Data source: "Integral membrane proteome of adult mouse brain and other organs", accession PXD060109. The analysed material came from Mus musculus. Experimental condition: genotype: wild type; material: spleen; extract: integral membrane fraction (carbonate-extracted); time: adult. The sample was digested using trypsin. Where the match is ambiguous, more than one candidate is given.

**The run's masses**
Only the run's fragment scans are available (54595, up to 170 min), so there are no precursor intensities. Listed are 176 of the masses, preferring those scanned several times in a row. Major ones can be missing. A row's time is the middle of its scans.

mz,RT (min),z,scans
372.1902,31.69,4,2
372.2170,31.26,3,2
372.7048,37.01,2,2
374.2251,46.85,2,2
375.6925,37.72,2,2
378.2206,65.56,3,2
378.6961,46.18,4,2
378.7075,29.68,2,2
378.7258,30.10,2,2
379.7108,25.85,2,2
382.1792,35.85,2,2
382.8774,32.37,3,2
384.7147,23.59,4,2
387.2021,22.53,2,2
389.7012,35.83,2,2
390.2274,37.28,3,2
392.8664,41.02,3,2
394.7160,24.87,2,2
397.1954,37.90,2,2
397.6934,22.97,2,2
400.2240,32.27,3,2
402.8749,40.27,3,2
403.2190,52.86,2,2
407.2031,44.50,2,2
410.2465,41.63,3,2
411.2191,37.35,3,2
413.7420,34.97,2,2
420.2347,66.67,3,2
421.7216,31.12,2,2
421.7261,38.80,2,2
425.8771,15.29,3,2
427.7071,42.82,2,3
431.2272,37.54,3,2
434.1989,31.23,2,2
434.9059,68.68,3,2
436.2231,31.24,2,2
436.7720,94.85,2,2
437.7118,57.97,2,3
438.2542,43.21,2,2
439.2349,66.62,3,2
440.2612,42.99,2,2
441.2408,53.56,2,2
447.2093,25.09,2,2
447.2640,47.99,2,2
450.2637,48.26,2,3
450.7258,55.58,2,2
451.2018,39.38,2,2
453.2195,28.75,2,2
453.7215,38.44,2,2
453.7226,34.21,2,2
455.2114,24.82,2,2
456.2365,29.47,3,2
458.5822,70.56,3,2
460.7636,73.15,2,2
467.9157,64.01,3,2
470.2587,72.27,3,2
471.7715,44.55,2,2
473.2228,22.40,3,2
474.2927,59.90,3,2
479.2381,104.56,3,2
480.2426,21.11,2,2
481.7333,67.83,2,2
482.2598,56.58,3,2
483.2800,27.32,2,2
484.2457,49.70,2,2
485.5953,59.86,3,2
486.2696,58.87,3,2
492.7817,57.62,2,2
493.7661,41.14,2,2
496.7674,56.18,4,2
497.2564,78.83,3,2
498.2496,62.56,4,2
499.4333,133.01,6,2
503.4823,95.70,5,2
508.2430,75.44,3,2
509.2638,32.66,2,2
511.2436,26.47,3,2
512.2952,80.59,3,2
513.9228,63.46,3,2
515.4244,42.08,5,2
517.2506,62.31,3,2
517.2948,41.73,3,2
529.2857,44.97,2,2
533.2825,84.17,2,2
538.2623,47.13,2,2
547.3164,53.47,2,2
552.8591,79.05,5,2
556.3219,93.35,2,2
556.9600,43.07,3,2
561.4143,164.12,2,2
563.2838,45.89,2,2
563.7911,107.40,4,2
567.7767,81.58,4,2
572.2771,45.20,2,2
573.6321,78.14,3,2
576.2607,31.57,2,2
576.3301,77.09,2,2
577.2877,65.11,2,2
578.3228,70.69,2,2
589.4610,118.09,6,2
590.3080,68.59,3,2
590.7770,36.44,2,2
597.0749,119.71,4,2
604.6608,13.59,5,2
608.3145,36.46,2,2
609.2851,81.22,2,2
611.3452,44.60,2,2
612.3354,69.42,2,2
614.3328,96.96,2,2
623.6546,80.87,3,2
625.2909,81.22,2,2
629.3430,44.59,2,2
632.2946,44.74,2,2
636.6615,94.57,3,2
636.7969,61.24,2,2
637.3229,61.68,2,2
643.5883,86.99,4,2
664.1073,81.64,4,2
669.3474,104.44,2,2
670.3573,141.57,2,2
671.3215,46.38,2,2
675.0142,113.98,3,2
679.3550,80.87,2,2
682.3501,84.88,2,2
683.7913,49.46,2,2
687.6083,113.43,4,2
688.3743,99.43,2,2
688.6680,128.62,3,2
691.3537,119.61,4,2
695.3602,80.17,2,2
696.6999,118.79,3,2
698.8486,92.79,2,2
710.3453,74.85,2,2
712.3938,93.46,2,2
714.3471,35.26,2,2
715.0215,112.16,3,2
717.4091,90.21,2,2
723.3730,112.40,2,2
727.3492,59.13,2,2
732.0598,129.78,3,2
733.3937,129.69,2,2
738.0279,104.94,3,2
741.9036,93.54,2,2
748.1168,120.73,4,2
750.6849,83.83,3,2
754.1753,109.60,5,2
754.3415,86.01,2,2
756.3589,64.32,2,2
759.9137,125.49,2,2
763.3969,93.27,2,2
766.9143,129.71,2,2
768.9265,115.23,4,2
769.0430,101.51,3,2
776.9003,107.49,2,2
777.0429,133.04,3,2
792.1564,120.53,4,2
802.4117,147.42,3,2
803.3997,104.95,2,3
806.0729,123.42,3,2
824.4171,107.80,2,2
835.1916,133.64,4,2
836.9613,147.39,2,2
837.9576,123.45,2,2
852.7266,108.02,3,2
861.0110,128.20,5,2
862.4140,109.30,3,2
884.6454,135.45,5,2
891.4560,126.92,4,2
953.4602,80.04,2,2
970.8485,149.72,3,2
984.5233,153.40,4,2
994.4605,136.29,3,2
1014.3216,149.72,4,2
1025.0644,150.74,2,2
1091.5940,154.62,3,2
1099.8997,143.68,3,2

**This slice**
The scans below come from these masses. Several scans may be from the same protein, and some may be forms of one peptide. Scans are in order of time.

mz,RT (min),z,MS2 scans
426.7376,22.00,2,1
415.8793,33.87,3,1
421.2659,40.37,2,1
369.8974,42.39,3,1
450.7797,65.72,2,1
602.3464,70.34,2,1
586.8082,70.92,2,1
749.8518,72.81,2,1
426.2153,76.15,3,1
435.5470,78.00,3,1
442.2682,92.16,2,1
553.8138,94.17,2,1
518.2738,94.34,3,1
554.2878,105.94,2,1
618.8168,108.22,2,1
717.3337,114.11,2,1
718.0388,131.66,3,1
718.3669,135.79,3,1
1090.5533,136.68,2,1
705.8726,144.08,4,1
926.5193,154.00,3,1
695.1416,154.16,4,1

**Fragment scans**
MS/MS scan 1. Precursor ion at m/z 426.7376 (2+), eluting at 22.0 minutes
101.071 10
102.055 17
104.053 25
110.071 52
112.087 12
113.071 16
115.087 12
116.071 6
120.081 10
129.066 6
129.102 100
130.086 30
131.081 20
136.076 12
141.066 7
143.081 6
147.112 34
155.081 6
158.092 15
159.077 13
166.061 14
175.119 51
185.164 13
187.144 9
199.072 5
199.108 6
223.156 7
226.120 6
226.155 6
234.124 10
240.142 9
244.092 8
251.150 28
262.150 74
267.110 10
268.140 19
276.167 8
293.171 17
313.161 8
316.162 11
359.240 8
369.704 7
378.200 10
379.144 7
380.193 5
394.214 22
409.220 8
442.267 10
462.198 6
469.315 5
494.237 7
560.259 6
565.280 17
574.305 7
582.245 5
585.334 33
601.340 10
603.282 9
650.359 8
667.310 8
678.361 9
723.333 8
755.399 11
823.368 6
Peptide candidates: not identified

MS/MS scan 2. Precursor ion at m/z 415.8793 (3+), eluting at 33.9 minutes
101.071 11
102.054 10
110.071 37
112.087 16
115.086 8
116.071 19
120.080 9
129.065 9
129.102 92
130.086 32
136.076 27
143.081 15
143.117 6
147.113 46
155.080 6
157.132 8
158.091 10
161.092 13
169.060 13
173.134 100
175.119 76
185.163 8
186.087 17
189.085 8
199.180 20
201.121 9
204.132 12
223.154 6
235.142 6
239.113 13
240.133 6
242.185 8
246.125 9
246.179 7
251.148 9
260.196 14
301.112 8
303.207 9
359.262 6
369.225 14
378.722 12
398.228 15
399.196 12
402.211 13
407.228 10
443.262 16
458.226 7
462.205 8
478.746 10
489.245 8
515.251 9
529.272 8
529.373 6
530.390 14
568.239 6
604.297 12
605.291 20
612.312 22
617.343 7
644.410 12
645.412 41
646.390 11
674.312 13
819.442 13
Peptide candidates:
1. STTHSNMQVIK (0.99)
Annotated peaks: 101.071: immonium Q, 110.071: immonium H, 129.102: y1-18, 130.086: y1-17, 147.113: y1, 161.092: a2, 189.085: b2, 242.185: y2-18, 260.196: y2, 359.262: y3, 478.746: y8^2+, 529.272: y9^2+, 819.442: y7

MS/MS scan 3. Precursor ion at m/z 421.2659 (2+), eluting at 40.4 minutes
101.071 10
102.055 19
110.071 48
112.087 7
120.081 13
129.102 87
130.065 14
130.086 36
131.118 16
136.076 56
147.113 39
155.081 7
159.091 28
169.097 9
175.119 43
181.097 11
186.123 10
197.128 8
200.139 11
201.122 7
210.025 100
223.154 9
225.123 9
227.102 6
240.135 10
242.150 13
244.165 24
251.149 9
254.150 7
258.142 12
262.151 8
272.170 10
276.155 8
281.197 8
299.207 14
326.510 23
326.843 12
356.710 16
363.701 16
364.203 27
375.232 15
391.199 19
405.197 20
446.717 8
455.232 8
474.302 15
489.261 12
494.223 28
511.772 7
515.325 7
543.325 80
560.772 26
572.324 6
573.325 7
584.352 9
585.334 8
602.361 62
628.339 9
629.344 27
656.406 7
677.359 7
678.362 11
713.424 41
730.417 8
Peptide candidates:
1. KGIPSALR (0.99)
Annotated peaks: 112.087: immonium R-17, 169.097: b2-17, 175.119: y1, 186.123: b2, 242.150: b5^2+, 281.197: b3-18, 299.207: b3, 543.325: y5, 656.406: y6, 713.424: y7

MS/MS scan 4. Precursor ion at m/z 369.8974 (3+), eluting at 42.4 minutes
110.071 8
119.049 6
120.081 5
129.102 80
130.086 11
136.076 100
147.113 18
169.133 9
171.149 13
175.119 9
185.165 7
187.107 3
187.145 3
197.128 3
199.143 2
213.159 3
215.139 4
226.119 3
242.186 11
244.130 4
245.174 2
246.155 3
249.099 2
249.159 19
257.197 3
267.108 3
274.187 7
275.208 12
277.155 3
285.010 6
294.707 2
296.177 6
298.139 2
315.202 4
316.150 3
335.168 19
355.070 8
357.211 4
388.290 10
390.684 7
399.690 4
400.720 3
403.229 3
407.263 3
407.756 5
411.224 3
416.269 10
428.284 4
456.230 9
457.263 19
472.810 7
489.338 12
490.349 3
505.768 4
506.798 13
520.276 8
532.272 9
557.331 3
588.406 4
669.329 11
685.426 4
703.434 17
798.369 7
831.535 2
Peptide candidates:
1. YLKDVTLKK (0.99)
Annotated peaks: 129.102: y1-18, 130.086: y1-17, 136.076: immonium Y, 147.113: y1, 187.145: internal TL-28, 197.128: internal TL-18, 215.139: internal TL, 242.186: internal LK, 244.130: internal KD, 245.174: y4^2+, 249.159: a2, 257.197: y2-18, 275.208: y2, 277.155: b2, 294.707: y5^2+, 298.139: internal DVT-18, 316.150: internal DVT, 357.211: internal LKD, 388.290: y3, 407.263: y7-18^2+, 407.756: y7-17^2+, 416.269: y7^2+, 472.810: y8^2+, 489.338: y4, 520.276: b4, 588.406: y5, 685.426: y6-18, 703.434: y6, 831.535: y7
Probably co-isolated: VVLEHEEVR (3+), giving 175.119: y1, 199.143: b2, 274.187: y2, 403.229: y3, 532.272: y4, 669.329: y5, 798.369: y6

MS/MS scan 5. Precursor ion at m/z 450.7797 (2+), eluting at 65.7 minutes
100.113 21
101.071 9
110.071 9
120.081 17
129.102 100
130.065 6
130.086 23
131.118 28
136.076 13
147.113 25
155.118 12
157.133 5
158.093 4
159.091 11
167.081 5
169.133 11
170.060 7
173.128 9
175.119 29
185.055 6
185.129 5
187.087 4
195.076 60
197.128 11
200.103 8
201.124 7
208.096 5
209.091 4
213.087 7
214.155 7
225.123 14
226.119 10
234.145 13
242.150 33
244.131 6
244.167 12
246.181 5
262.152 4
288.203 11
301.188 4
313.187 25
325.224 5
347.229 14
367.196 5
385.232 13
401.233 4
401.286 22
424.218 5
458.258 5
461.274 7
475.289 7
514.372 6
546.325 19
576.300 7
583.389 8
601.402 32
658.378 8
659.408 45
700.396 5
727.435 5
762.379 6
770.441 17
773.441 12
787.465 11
Peptide candidates:
1. IQLAQLSK (0.99)
Annotated peaks: 101.071: immonium Q, 129.102: y1-18, 130.086: y1-17, 147.113: y1, 214.155: a2, 225.123: b2-17, 234.145: y2, 242.150: b2, 313.187: internal QLA, 347.229: y3, 385.232: y7-18^2+, 458.258: y4-17, 475.289: y4, 546.325: y5, 659.408: y6, 770.441: y7-17, 787.465: y7

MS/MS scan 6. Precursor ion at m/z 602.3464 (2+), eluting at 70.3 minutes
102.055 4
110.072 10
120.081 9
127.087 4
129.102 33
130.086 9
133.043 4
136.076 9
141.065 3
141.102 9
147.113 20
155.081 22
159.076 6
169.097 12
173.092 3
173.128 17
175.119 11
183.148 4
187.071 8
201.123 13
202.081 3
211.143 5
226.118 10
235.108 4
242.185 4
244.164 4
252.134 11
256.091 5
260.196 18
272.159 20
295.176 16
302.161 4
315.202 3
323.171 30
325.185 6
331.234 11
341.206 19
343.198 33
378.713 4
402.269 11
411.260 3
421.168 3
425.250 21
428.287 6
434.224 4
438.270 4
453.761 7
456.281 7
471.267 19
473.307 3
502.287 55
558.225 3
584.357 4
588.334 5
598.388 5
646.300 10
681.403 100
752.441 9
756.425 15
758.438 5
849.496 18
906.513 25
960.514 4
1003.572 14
Peptide candidates:
1. SLPGPAPLPQAR (0.99)
Annotated peaks: 127.087: internal PG-28, 141.102: internal PA-28, 155.081: internal PG, 169.097: internal PA, 173.128: a2, 175.119: y1, 183.148: internal LP-28, 201.123: b2, 211.143: internal LP, 226.118: internal PQ, 252.134: internal PGP, 323.171: internal PGPA, 341.206: y6^2+, 425.250: y8^2+, 453.761: y9^2+, 471.267: y4, 502.287: y10^2+, 681.403: y6, 752.441: y7, 849.496: y8, 906.513: y9, 1003.572: y10

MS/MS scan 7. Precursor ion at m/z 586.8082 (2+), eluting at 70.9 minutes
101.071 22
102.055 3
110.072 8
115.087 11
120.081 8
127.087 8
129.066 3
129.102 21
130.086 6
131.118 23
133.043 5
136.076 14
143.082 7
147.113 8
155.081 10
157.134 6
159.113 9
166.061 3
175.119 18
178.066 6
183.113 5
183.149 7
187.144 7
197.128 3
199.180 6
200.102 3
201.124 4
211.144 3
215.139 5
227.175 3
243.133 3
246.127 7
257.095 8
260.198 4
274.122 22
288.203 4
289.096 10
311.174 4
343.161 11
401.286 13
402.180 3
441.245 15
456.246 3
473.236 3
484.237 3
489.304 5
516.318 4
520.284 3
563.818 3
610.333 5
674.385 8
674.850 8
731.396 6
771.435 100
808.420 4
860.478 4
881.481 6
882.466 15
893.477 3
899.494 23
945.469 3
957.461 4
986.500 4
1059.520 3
Peptide candidates:
1. LC[Carbamidomethyl]QPSADLIR (0.99)
Annotated peaks: 101.071: immonium Q, 133.043: immonium C(cam), 175.119: y1, 199.180: internal LI-28, 227.175: internal LI, 246.127: a2, 274.122: b2, 288.203: y2, 289.096: internal C[Carbamidomethyl]Q, 401.286: y3, 402.180: b3, 441.245: y8-18^2+, 484.237: internal PSADL, 516.318: y4, 674.385: y6, 771.435: y7, 881.481: y8-18, 882.466: y8-17, 899.494: y8, 1059.520: y9

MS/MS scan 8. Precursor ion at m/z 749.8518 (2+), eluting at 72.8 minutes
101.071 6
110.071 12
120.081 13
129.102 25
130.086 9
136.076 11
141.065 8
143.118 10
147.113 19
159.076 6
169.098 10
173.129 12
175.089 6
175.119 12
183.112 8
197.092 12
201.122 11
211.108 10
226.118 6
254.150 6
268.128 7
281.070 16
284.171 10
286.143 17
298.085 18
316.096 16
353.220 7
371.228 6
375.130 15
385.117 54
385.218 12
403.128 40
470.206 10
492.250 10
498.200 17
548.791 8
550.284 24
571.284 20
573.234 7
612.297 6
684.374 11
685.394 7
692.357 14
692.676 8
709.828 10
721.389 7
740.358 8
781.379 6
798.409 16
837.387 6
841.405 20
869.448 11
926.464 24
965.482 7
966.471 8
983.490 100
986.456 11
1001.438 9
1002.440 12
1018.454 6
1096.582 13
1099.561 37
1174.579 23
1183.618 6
Peptide candidates:
1. C[Pyro-carbamidomethyl]TASLGGANLGETHK (0.70)
2. none of these (0.30)
Annotated peaks: 110.071: immonium H, 129.102: y1-18, 130.086: y1-17, 141.065: internal AS-18, 147.113: y1, 159.076: internal AS, 173.129: internal SL-28, 183.112: internal SL-18, 201.122: internal SL, 284.171: y2, 298.085: b3-18, 316.096: b3, 375.130: a4, 385.117: b4-18, 385.218: y3, 403.128: b4, 492.250: y10^2+, 498.200: b5-18, 548.791: y11^2+, 571.284: y5, 573.234: b6, 684.374: y6, 781.379: y7-17, 798.409: y7, 869.448: y8, 926.464: y9, 965.482: y10-18, 966.471: y10-17, 983.490: y10, 1096.582: y11, 1183.618: y12

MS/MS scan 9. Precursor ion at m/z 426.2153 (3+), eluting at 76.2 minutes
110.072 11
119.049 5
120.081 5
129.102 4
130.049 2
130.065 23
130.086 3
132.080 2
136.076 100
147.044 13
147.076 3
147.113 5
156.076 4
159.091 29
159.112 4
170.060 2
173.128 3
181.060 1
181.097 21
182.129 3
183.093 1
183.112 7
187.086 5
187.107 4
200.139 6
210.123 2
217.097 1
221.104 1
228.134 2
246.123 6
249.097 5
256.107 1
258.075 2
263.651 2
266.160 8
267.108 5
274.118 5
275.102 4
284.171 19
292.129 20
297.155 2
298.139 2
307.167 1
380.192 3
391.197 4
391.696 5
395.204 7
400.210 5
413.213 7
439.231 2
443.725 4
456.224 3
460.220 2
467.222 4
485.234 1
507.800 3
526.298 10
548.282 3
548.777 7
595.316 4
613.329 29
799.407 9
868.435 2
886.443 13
Peptide candidates:
1. YQVSWSLEHK (0.99)
Annotated peaks: 110.072: immonium H, 129.102: y1-18, 130.086: y1-17, 136.076: immonium Y, 147.113: y1, 159.091: immonium W, 159.112: internal VS-28, 187.107: internal VS, 200.139: internal QV-28, 228.134: internal QV, 249.097: internal EH-18, 263.651: y4^2+, 266.160: y2-18, 267.108: internal EH, 274.118: b2-18, 275.102: b2-17, 284.171: y2, 292.129: b2, 307.167: y5^2+, 380.192: internal LEH, 391.197: b3, 391.696: y6-17^2+, 395.204: y3-18, 400.210: y6^2+, 413.213: y3, 443.725: y7^2+, 460.220: b4-18, 467.222: internal SLEH, 526.298: y4, 548.282: y9-18^2+, 548.777: y9-17^2+, 595.316: y5-18, 613.329: y5, 799.407: y6, 868.435: y7-18, 886.443: y7

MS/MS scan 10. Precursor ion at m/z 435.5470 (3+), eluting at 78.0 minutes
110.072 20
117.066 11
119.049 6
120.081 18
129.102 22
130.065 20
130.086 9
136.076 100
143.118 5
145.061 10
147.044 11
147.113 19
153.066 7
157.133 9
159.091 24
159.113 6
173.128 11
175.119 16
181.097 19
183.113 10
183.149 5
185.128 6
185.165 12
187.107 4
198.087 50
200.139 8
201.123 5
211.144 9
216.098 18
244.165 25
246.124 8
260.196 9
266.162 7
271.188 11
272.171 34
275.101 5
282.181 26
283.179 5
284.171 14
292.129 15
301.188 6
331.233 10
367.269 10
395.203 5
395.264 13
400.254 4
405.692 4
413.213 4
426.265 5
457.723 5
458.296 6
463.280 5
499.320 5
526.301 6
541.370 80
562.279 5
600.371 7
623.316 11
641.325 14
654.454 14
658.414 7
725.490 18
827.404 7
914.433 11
Relative to scan 9, this peptide measures about 28.00 Da heavier. Shared peaks include scan 9's b2, y1, y2, y3 and y4. Shifted by that mass, divided by the ion's charge: that scan's y5 to 641.325, y6 to 827.404, y7 to 914.433, y7^2+ to 457.723.
Peptide candidates:
1. YQVSWS[Formyl]LEHK (0.90)
Annotated peaks: 110.072: immonium H, 129.102: y1-18, 130.086: y1-17, 136.076: immonium Y, 147.113: y1, 159.091: immonium W, 266.162: y2-18, 275.101: b2-17, 284.171: y2, 292.129: b2, 395.203: y3-18, 405.692: y6-17^2+, 413.213: y3, 457.723: y7^2+, 526.301: y4, 562.279: y9-18^2+, 623.316: y5-18, 641.325: y5, 827.404: y6, 914.433: y7

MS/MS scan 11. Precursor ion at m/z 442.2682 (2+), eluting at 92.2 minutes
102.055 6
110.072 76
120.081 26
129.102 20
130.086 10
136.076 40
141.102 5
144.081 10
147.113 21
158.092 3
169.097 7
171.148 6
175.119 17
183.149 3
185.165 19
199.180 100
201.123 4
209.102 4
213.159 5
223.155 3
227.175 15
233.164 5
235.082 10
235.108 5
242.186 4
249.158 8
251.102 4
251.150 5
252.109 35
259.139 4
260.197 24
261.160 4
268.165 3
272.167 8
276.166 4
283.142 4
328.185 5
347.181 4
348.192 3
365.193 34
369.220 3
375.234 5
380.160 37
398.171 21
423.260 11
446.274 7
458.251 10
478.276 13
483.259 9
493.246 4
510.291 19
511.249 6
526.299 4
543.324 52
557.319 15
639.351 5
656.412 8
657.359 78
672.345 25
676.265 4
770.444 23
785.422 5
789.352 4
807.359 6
Peptide candidates:
1. IIFSYIK (0.99)
Annotated peaks: 120.081: immonium F, 129.102: y1-18, 130.086: y1-17, 136.076: immonium Y, 147.113: y1, 199.180: a2, 227.175: b2, 242.186: y2-18, 260.197: y2, 348.192: internal IFS, 380.160: internal FSY-18, 398.171: internal FSY, 423.260: y3, 510.291: y4, 639.351: y5-18, 657.359: y5, 770.444: y6
Probably co-isolated: NHILLEDAHASTLHLPAVTR (5+), giving 175.119: y1, 252.109: b2, 276.166: y2, 365.193: b3, 375.234: y3, 446.274: y4, 478.276: b4, 543.324: y5, 656.412: y6

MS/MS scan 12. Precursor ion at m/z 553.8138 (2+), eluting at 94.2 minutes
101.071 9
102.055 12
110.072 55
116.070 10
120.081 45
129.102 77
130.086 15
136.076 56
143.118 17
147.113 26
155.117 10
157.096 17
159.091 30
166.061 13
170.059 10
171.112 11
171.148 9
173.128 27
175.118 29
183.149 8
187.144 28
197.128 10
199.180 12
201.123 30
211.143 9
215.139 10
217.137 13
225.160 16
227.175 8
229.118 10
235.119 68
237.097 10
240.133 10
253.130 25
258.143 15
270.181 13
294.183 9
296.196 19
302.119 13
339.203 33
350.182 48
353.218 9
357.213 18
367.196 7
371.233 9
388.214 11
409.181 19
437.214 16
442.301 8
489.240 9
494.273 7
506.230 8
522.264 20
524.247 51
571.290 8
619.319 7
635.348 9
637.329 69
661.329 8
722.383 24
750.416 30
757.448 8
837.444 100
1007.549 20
Peptide candidates:
1. VGISLLSSPHP (0.99)
Annotated peaks: 110.072: immonium H, 116.070: y1, 129.102: a2, 143.118: internal GI-28, 157.096: b2, 171.112: internal GI, 173.128: internal IS-28, 199.180: internal LL-28, 201.123: internal IS, 227.175: internal LL, 235.119: y2-18, 240.133: internal GIS-18, 253.130: y2, 258.143: internal GIS, 270.181: b3, 339.203: b4-18, 350.182: y3, 357.213: b4, 409.181: internal SSPH, 437.214: y4, 506.230: y5-18, 524.247: y5, 619.319: y6-18, 637.329: y6, 750.416: y7, 757.448: b8, 837.444: y8, 1007.549: y10

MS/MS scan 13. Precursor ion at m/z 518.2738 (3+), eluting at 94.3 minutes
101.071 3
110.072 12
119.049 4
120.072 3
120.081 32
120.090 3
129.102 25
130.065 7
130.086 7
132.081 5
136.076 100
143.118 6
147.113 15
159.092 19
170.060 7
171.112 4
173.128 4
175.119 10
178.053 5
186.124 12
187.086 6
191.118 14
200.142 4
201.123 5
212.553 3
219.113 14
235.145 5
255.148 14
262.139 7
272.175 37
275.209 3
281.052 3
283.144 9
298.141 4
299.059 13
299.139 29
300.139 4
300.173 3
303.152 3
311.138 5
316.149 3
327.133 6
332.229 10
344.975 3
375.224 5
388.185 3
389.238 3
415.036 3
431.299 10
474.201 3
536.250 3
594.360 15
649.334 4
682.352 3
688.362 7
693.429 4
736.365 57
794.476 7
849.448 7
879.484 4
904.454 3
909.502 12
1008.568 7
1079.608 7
Peptide candidates:
1. YYFAVDTVYVGKK (0.99)
Annotated peaks: 120.081: immonium F, 129.102: y1-18, 130.086: y1-17, 136.076: immonium Y, 143.118: internal AV-28, 147.113: y1, 171.112: internal AV, 173.128: internal TV-28, 186.124: internal GK, 191.118: internal FA-28, 201.123: internal TV, 219.113: internal FA, 275.209: y2, 283.144: internal YF-28, 298.141: internal VDT-18, 299.139: a2, 311.138: internal YF, 316.149: internal VDT, 327.133: b2, 332.229: y3, 431.299: y4, 474.201: b3, 594.360: y5, 693.429: y6, 794.476: y7, 909.502: y8, 1008.568: y9, 1079.608: y10
Probably co-isolated: WISIMTER (2+), giving 175.119: y1, 300.173: b2, 536.250: y4, 649.334: y5, 736.365: y6, 849.448: y7

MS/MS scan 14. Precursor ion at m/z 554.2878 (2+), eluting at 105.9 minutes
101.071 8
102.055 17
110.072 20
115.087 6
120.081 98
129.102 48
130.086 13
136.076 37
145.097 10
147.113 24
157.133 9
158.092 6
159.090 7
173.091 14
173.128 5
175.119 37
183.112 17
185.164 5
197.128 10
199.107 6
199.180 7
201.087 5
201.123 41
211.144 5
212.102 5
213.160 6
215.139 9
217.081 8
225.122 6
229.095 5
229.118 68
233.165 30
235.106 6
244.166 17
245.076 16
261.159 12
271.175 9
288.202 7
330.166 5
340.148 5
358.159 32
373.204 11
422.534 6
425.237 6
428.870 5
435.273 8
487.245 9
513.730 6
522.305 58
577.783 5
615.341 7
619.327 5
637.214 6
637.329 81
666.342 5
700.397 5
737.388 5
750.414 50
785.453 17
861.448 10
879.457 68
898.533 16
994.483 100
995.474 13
Peptide candidates:
1. IDEIDSFLR (0.99)
Annotated peaks: 102.055: immonium E, 120.081: immonium F, 158.092: y1-17, 175.119: y1, 201.123: a2, 217.081: internal DE-28, 229.118: b2, 233.165: internal FL-28, 235.106: internal SF, 245.076: internal DE, 261.159: internal FL, 271.175: y2-17, 288.202: y2, 330.166: a3, 340.148: b3-18, 358.159: b3, 435.273: y3, 522.305: y4, 619.327: y5-18, 637.329: y5, 750.414: y6, 861.448: y7-18, 879.457: y7, 994.483: y8

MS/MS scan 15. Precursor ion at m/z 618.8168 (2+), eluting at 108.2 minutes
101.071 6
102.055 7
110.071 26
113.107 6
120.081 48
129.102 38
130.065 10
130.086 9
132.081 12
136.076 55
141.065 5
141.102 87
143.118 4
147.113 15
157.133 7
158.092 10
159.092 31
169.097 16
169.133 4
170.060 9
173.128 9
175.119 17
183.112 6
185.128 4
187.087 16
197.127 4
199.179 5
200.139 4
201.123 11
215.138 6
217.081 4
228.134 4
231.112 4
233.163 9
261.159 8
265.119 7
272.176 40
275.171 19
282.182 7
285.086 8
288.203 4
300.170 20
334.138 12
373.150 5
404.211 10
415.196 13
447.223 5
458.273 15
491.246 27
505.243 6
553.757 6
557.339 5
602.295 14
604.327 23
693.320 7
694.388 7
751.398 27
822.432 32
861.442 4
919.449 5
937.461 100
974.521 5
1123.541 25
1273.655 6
Peptide candidates:
1. IWDAFLSEGAK (0.99)
Annotated peaks: 102.055: immonium E, 120.081: immonium F, 129.102: y1-18, 130.086: y1-17, 147.113: y1, 159.092: immonium W, 200.139: y2-18, 201.123: y2-17, 217.081: internal SE, 233.163: internal FL-28, 261.159: internal FL, 272.176: a2, 275.171: y3, 300.170: b2, 334.138: internal DAF, 373.150: internal WDA, 404.211: y4, 415.196: b3, 447.223: internal DAFL, 491.246: y5, 553.757: y10-17^2+, 604.327: y6, 751.398: y7, 822.432: y8, 919.449: y9-18, 937.461: y9, 1123.541: y10

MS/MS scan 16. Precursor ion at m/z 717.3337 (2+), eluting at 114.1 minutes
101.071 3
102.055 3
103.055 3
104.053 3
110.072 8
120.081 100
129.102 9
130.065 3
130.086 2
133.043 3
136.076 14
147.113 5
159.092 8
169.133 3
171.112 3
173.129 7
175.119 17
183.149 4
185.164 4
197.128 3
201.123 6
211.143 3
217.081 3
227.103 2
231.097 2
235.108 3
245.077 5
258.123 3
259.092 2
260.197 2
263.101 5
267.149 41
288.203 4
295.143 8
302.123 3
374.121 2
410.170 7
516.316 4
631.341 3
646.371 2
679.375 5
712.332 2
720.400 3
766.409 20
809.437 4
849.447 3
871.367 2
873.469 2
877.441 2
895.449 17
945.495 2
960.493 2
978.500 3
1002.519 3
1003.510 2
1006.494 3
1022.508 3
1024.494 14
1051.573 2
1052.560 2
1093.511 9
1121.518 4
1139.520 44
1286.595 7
Peptide candidates:
1. FFDEESYS[Formyl]LLR (0.90)
Annotated peaks: 102.055: immonium E, 120.081: immonium F, 136.076: immonium Y, 175.119: y1, 217.081: internal ES, 231.097: internal EE-28, 235.108: internal FD-28, 245.077: internal DE, 259.092: internal EE, 263.101: internal FD, 267.149: a2, 288.203: y2, 295.143: b2, 374.121: internal DEE, 410.170: b3, 516.316: y4, 679.375: y5, 766.409: y6, 877.441: y7-18, 895.449: y7, 1024.494: y8, 1121.518: y9-18, 1139.520: y9, 1286.595: y10

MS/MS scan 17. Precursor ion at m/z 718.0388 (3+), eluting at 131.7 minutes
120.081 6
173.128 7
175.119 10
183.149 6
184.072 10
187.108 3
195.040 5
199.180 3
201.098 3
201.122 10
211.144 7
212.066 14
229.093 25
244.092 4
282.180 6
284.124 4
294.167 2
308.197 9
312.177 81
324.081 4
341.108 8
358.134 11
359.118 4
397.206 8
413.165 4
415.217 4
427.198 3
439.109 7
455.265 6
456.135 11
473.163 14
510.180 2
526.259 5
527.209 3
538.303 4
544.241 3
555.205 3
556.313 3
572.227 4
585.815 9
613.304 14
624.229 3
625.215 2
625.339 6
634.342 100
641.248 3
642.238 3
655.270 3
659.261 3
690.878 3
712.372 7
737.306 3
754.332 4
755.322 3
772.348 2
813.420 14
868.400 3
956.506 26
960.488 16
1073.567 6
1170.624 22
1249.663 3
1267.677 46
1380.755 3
Peptide candidates:
1. NNEDVSIIPPLFTVSVDHR (0.99)
Annotated peaks: 120.081: immonium F, 173.128: internal SI-28, 175.119: y1, 183.149: internal IP-28, 187.108: internal VS, 201.098: a2, 201.122: internal SI, 211.144: internal IP, 212.066: b2-17, 229.093: b2, 244.092: internal NE, 294.167: y2-18, 308.197: internal IPP, 312.177: y2, 341.108: b3-17, 358.134: b3, 359.118: internal NED, 415.217: internal DVSI, 455.265: internal PPLF, 456.135: b4-17, 473.163: b4, 555.205: b5-17, 556.313: internal PPLFT, 572.227: b5, 585.815: y10^2+, 613.304: y5, 625.339: y11-18^2+, 634.342: y11^2+, 641.248: b6-18, 642.238: b6-17, 659.261: b6, 690.878: y12^2+, 712.372: y6, 754.332: b7-18, 755.322: b7-17, 772.348: b7, 813.420: y7, 868.400: b8-17, 960.488: y8, 1073.567: y9, 1170.624: y10, 1249.663: y11-18, 1267.677: y11, 1380.755: y12

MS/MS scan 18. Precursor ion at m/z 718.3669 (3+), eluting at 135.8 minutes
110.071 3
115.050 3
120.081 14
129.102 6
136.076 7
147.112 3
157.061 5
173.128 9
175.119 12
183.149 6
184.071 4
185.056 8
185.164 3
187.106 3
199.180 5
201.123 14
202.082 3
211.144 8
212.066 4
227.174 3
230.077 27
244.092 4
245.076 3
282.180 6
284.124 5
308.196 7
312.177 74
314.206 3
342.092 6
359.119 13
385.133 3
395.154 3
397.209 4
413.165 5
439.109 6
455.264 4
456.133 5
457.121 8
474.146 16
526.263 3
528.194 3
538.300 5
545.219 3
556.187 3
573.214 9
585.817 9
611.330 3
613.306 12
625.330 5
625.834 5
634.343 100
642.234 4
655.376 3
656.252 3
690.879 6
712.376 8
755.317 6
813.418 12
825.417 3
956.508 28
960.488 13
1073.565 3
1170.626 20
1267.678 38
Relative to scan 17, the neutral mass is about 0.98 Da heavier. Shared peaks include that scan's y7, y8, y9, y10, y10^2+, y11, y11^2+ and y12^2+. Moved by the same mass: that scan's b2 to 230.077, b3 to 359.119, b4 to 474.146, b5 to 573.214.
Peptide candidates:
1. NN[Deamidated]EDVSIIPPLFTVSVDHR (0.80)
2. N[Deamidated]NEDVSIIPPLFTVSVDHR (0.20)
Annotated peaks (top candidate): 110.071: immonium H, 120.081: immonium F, 173.128: internal SI-28, 175.119: y1, 183.149: internal IP-28, 187.106: internal VS, 199.180: internal II-28, 201.123: internal SI, 202.082: a2, 211.144: internal IP, 212.066: b2-18, 227.174: internal II, 230.077: b2, 245.076: internal N[Deamidated]E, 308.196: internal IPP, 312.177: y2, 314.206: internal SII, 342.092: b3-17, 359.119: b3, 455.264: internal PPLF, 456.133: b4-18, 457.121: b4-17, 474.146: b4, 545.219: a5, 556.187: b5-17, 573.214: b5, 585.817: y10^2+, 613.306: y5, 625.834: y11-17^2+, 634.343: y11^2+, 642.234: b6-18, 655.376: internal PPLFTV, 690.879: y12^2+, 712.376: y6, 755.317: b7-18, 813.418: y7, 960.488: y8, 1073.565: y9, 1170.626: y10, 1267.678: y11

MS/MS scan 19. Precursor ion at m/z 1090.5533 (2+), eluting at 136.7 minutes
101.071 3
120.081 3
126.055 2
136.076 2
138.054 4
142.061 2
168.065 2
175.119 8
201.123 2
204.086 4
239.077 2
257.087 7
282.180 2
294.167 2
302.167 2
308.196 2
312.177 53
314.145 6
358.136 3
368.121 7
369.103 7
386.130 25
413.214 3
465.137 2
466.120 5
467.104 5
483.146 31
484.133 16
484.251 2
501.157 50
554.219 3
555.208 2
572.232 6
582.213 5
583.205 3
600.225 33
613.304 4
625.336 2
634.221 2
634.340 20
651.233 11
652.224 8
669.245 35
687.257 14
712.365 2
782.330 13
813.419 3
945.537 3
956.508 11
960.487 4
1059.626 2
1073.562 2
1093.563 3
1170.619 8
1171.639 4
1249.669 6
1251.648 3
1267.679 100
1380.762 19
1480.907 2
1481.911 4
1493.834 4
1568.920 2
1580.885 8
Against scan 17, the neutral mass is about 28.00 Da heavier. The peaks in common include that scan's y6, y7, y8, y9, y10, y11, y11^2+ and y12. Moved by the same mass: scan 17's b2 to 257.087, b3 to 386.130, b4 to 501.157, b5 to 600.225, b6 to 687.257.
Peptide candidates:
1. [Formyl]-NNEDVSIIPPLFTVSVDHR (0.85)
2. none of these (0.15)
Annotated peaks: 120.081: immonium F, 175.119: y1, 201.123: internal SI, 239.077: b2-18, 257.087: b2, 294.167: y2-18, 308.196: internal IPP, 312.177: y2, 358.136: a3, 368.121: b3-18, 369.103: b3-17, 386.130: b3, 483.146: b4-18, 484.133: b4-17, 501.157: b4, 572.232: a5, 582.213: b5-18, 600.225: b5, 613.304: y5, 625.336: y11-18^2+, 634.340: y11^2+, 669.245: b6-18, 687.257: b6, 712.365: y6, 782.330: b7-18, 813.419: y7, 960.487: y8, 1073.562: y9, 1170.619: y10, 1249.669: y11-18, 1267.679: y11, 1380.762: y12, 1493.834: y13, 1580.885: y14

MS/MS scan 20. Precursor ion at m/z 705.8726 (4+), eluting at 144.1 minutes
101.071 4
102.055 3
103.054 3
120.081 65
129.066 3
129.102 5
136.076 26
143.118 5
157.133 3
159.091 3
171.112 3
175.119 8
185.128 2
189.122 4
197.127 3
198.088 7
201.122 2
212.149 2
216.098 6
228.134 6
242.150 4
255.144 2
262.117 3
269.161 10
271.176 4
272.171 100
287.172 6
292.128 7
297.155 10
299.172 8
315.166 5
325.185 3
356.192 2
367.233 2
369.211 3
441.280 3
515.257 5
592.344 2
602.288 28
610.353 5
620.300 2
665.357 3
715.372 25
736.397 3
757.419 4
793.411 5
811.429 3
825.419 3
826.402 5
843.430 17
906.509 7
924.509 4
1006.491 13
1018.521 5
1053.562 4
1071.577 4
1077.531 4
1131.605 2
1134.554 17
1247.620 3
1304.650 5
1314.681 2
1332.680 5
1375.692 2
Peptide candidates:
1. AGSVPSLAAGLFFGGLAGLGAYQLSQDPR (0.99)
Annotated peaks: 101.071: a2, 120.081: immonium F, 129.066: b2, 136.076: immonium Y, 143.118: internal GL-28, 157.133: internal LA-28, 171.112: internal GL, 175.119: y1, 185.128: internal LA, 197.127: internal VP, 198.088: b3-18, 201.122: internal SL, 216.098: b3, 228.134: internal GGL, 242.150: internal QL, 255.144: y2-17, 262.117: internal FGG, 272.171: y2, 287.172: a4, 292.128: internal YQ, 297.155: b4-18, 299.172: internal GGLA, 315.166: b4, 369.211: internal PSLA, 515.257: y4, 602.288: y5, 665.357: b8-18, 715.372: y6, 736.397: b9-18, 793.411: b10-18, 811.429: b10, 825.419: y7-18, 826.402: y7-17, 843.430: y7, 906.509: b11-18, 924.509: b11, 1006.491: y8, 1053.562: b12-18, 1071.577: b12, 1077.531: y9, 1134.554: y10, 1304.650: y12, 1314.681: b15-18, 1332.680: b15, 1375.692: y13

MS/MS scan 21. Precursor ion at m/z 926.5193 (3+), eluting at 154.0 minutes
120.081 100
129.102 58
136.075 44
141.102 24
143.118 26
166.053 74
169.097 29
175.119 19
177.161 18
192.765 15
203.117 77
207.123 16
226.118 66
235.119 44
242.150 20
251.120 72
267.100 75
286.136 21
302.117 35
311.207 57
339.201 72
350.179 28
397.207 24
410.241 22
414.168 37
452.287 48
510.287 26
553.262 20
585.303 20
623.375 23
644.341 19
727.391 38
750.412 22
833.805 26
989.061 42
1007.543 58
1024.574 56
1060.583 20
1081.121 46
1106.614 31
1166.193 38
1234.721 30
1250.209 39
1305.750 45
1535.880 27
Relative to scan 12, this peptide measures about 1670.92 Da heavier. Shared peaks include that scan's y3, y7 and y10.
Peptide candidates:
1. FMPAGLIAGASLLMVAKVGISLLSSPHP (0.90)
Annotated peaks: 120.081: immonium F, 226.118: internal PAG, 235.119: y2-18, 242.150: internal AGL, 251.120: a2, 339.201: internal PAGL, 350.179: y3, 452.287: internal PAGLI, 750.412: y7, 989.061: y20^2+, 1007.543: y10, 1024.574: y21^2+, 1081.121: y22^2+, 1106.614: y11, 1166.193: y24^2+, 1234.721: y12, 1250.209: y26^2+, 1305.750: y13, 1535.880: y15

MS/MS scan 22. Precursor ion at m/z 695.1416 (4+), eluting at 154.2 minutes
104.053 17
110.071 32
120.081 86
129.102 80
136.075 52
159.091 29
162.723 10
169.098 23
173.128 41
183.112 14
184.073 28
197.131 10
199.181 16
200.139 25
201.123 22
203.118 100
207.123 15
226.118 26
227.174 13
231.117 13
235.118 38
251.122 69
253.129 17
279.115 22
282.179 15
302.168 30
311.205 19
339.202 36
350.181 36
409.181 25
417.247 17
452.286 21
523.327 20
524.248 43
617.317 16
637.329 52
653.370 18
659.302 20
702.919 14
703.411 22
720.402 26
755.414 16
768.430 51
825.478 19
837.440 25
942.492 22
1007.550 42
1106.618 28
The same neutral mass as scan 21, at another charge and at about the same time. Shared peaks include scan 21's y3, y10 and y11.
Peptide candidates:
1. FMPAGLIAGASLLMVAKVGISLLSSPHP (0.90)
Annotated peaks: 104.053: immonium M, 110.071: immonium H, 120.081: immonium F, 226.118: internal PAG, 235.118: y2-18, 251.122: a2, 253.129: y2, 279.115: b2, 339.202: internal PAGL, 350.181: y3, 409.181: internal SSPH, 452.286: internal PAGLI, 524.248: y5, 617.317: b6, 637.329: y6, 653.370: y13^2+, 702.919: y14^2+, 768.430: y15^2+, 837.440: y8, 1007.550: y10, 1106.618: y11

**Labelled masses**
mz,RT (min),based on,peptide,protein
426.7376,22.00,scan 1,unknown,-
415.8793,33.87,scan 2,STTHSNMQVIK,Pyhin1
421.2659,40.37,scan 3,KGIPSALR,Tbc1d10c
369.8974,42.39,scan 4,YLKDVTLKK,Rpl17
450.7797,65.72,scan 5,IQLAQLSK,Tbc1d10c
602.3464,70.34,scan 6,SLPGPAPLPQAR,Tbc1d10c
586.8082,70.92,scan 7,LC[Carbamidomethyl]QPSADLIR,Tbc1d10c
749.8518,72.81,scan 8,C[Pyro-carbamidomethyl]TASLGGANLGETHK (uncertain),"Cuzd1, if the peptide is right"
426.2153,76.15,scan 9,YQVSWSLEHK,Ssr4
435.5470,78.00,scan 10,YQVSWS[Formyl]LEHK,Ssr4
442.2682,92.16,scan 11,IIFSYIK,Cuzd1
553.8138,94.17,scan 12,VGISLLSSPHP,Tmem14c
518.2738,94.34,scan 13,YYFAVDTVYVGKK,Yif1b
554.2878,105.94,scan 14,IDEIDSFLR,Atad1
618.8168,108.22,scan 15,IWDAFLSEGAK,Tbc1d10c
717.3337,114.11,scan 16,FFDEESYS[Formyl]LLR,Ssr4
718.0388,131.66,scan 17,NNEDVSIIPPLFTVSVDHR,Ssr4
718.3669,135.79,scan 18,NN[Deamidated]EDVSIIPPLFTVSVDHR (site uncertain),Ssr4
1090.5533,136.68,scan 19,[Formyl]-NNEDVSIIPPLFTVSVDHR,Ssr4
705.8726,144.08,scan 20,AGSVPSLAAGLFFGGLAGLGAYQLSQDPR,Tmem14c
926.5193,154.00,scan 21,FMPAGLIAGASLLMVAKVGISLLSSPHP,Tmem14c
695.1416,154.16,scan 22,FMPAGLIAGASLLMVAKVGISLLSSPHP,Tmem14c

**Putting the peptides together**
- Scans 3, 5, 6, 7 and 15: 5 peptides of Carabin (Tbc1d10c, Q8C9V1). These scans cover residues 50-59, 89-96, 270-280 and 346-365 of its 444 residues.
- Scans 9, 10, 16, 17, 18 and 19: 3 peptides of Translocon-associated protein subunit delta (Ssr4, Q62186). These scans cover residues 85-94, 105-115 and 120-138 of its 172 residues.
- Scans 12, 20, 21 and 22: 3 peptides of Transmembrane protein 14C (Tmem14c, Q9CQN6). These scans cover residues 33-61 and 87-114 of its 114 residues.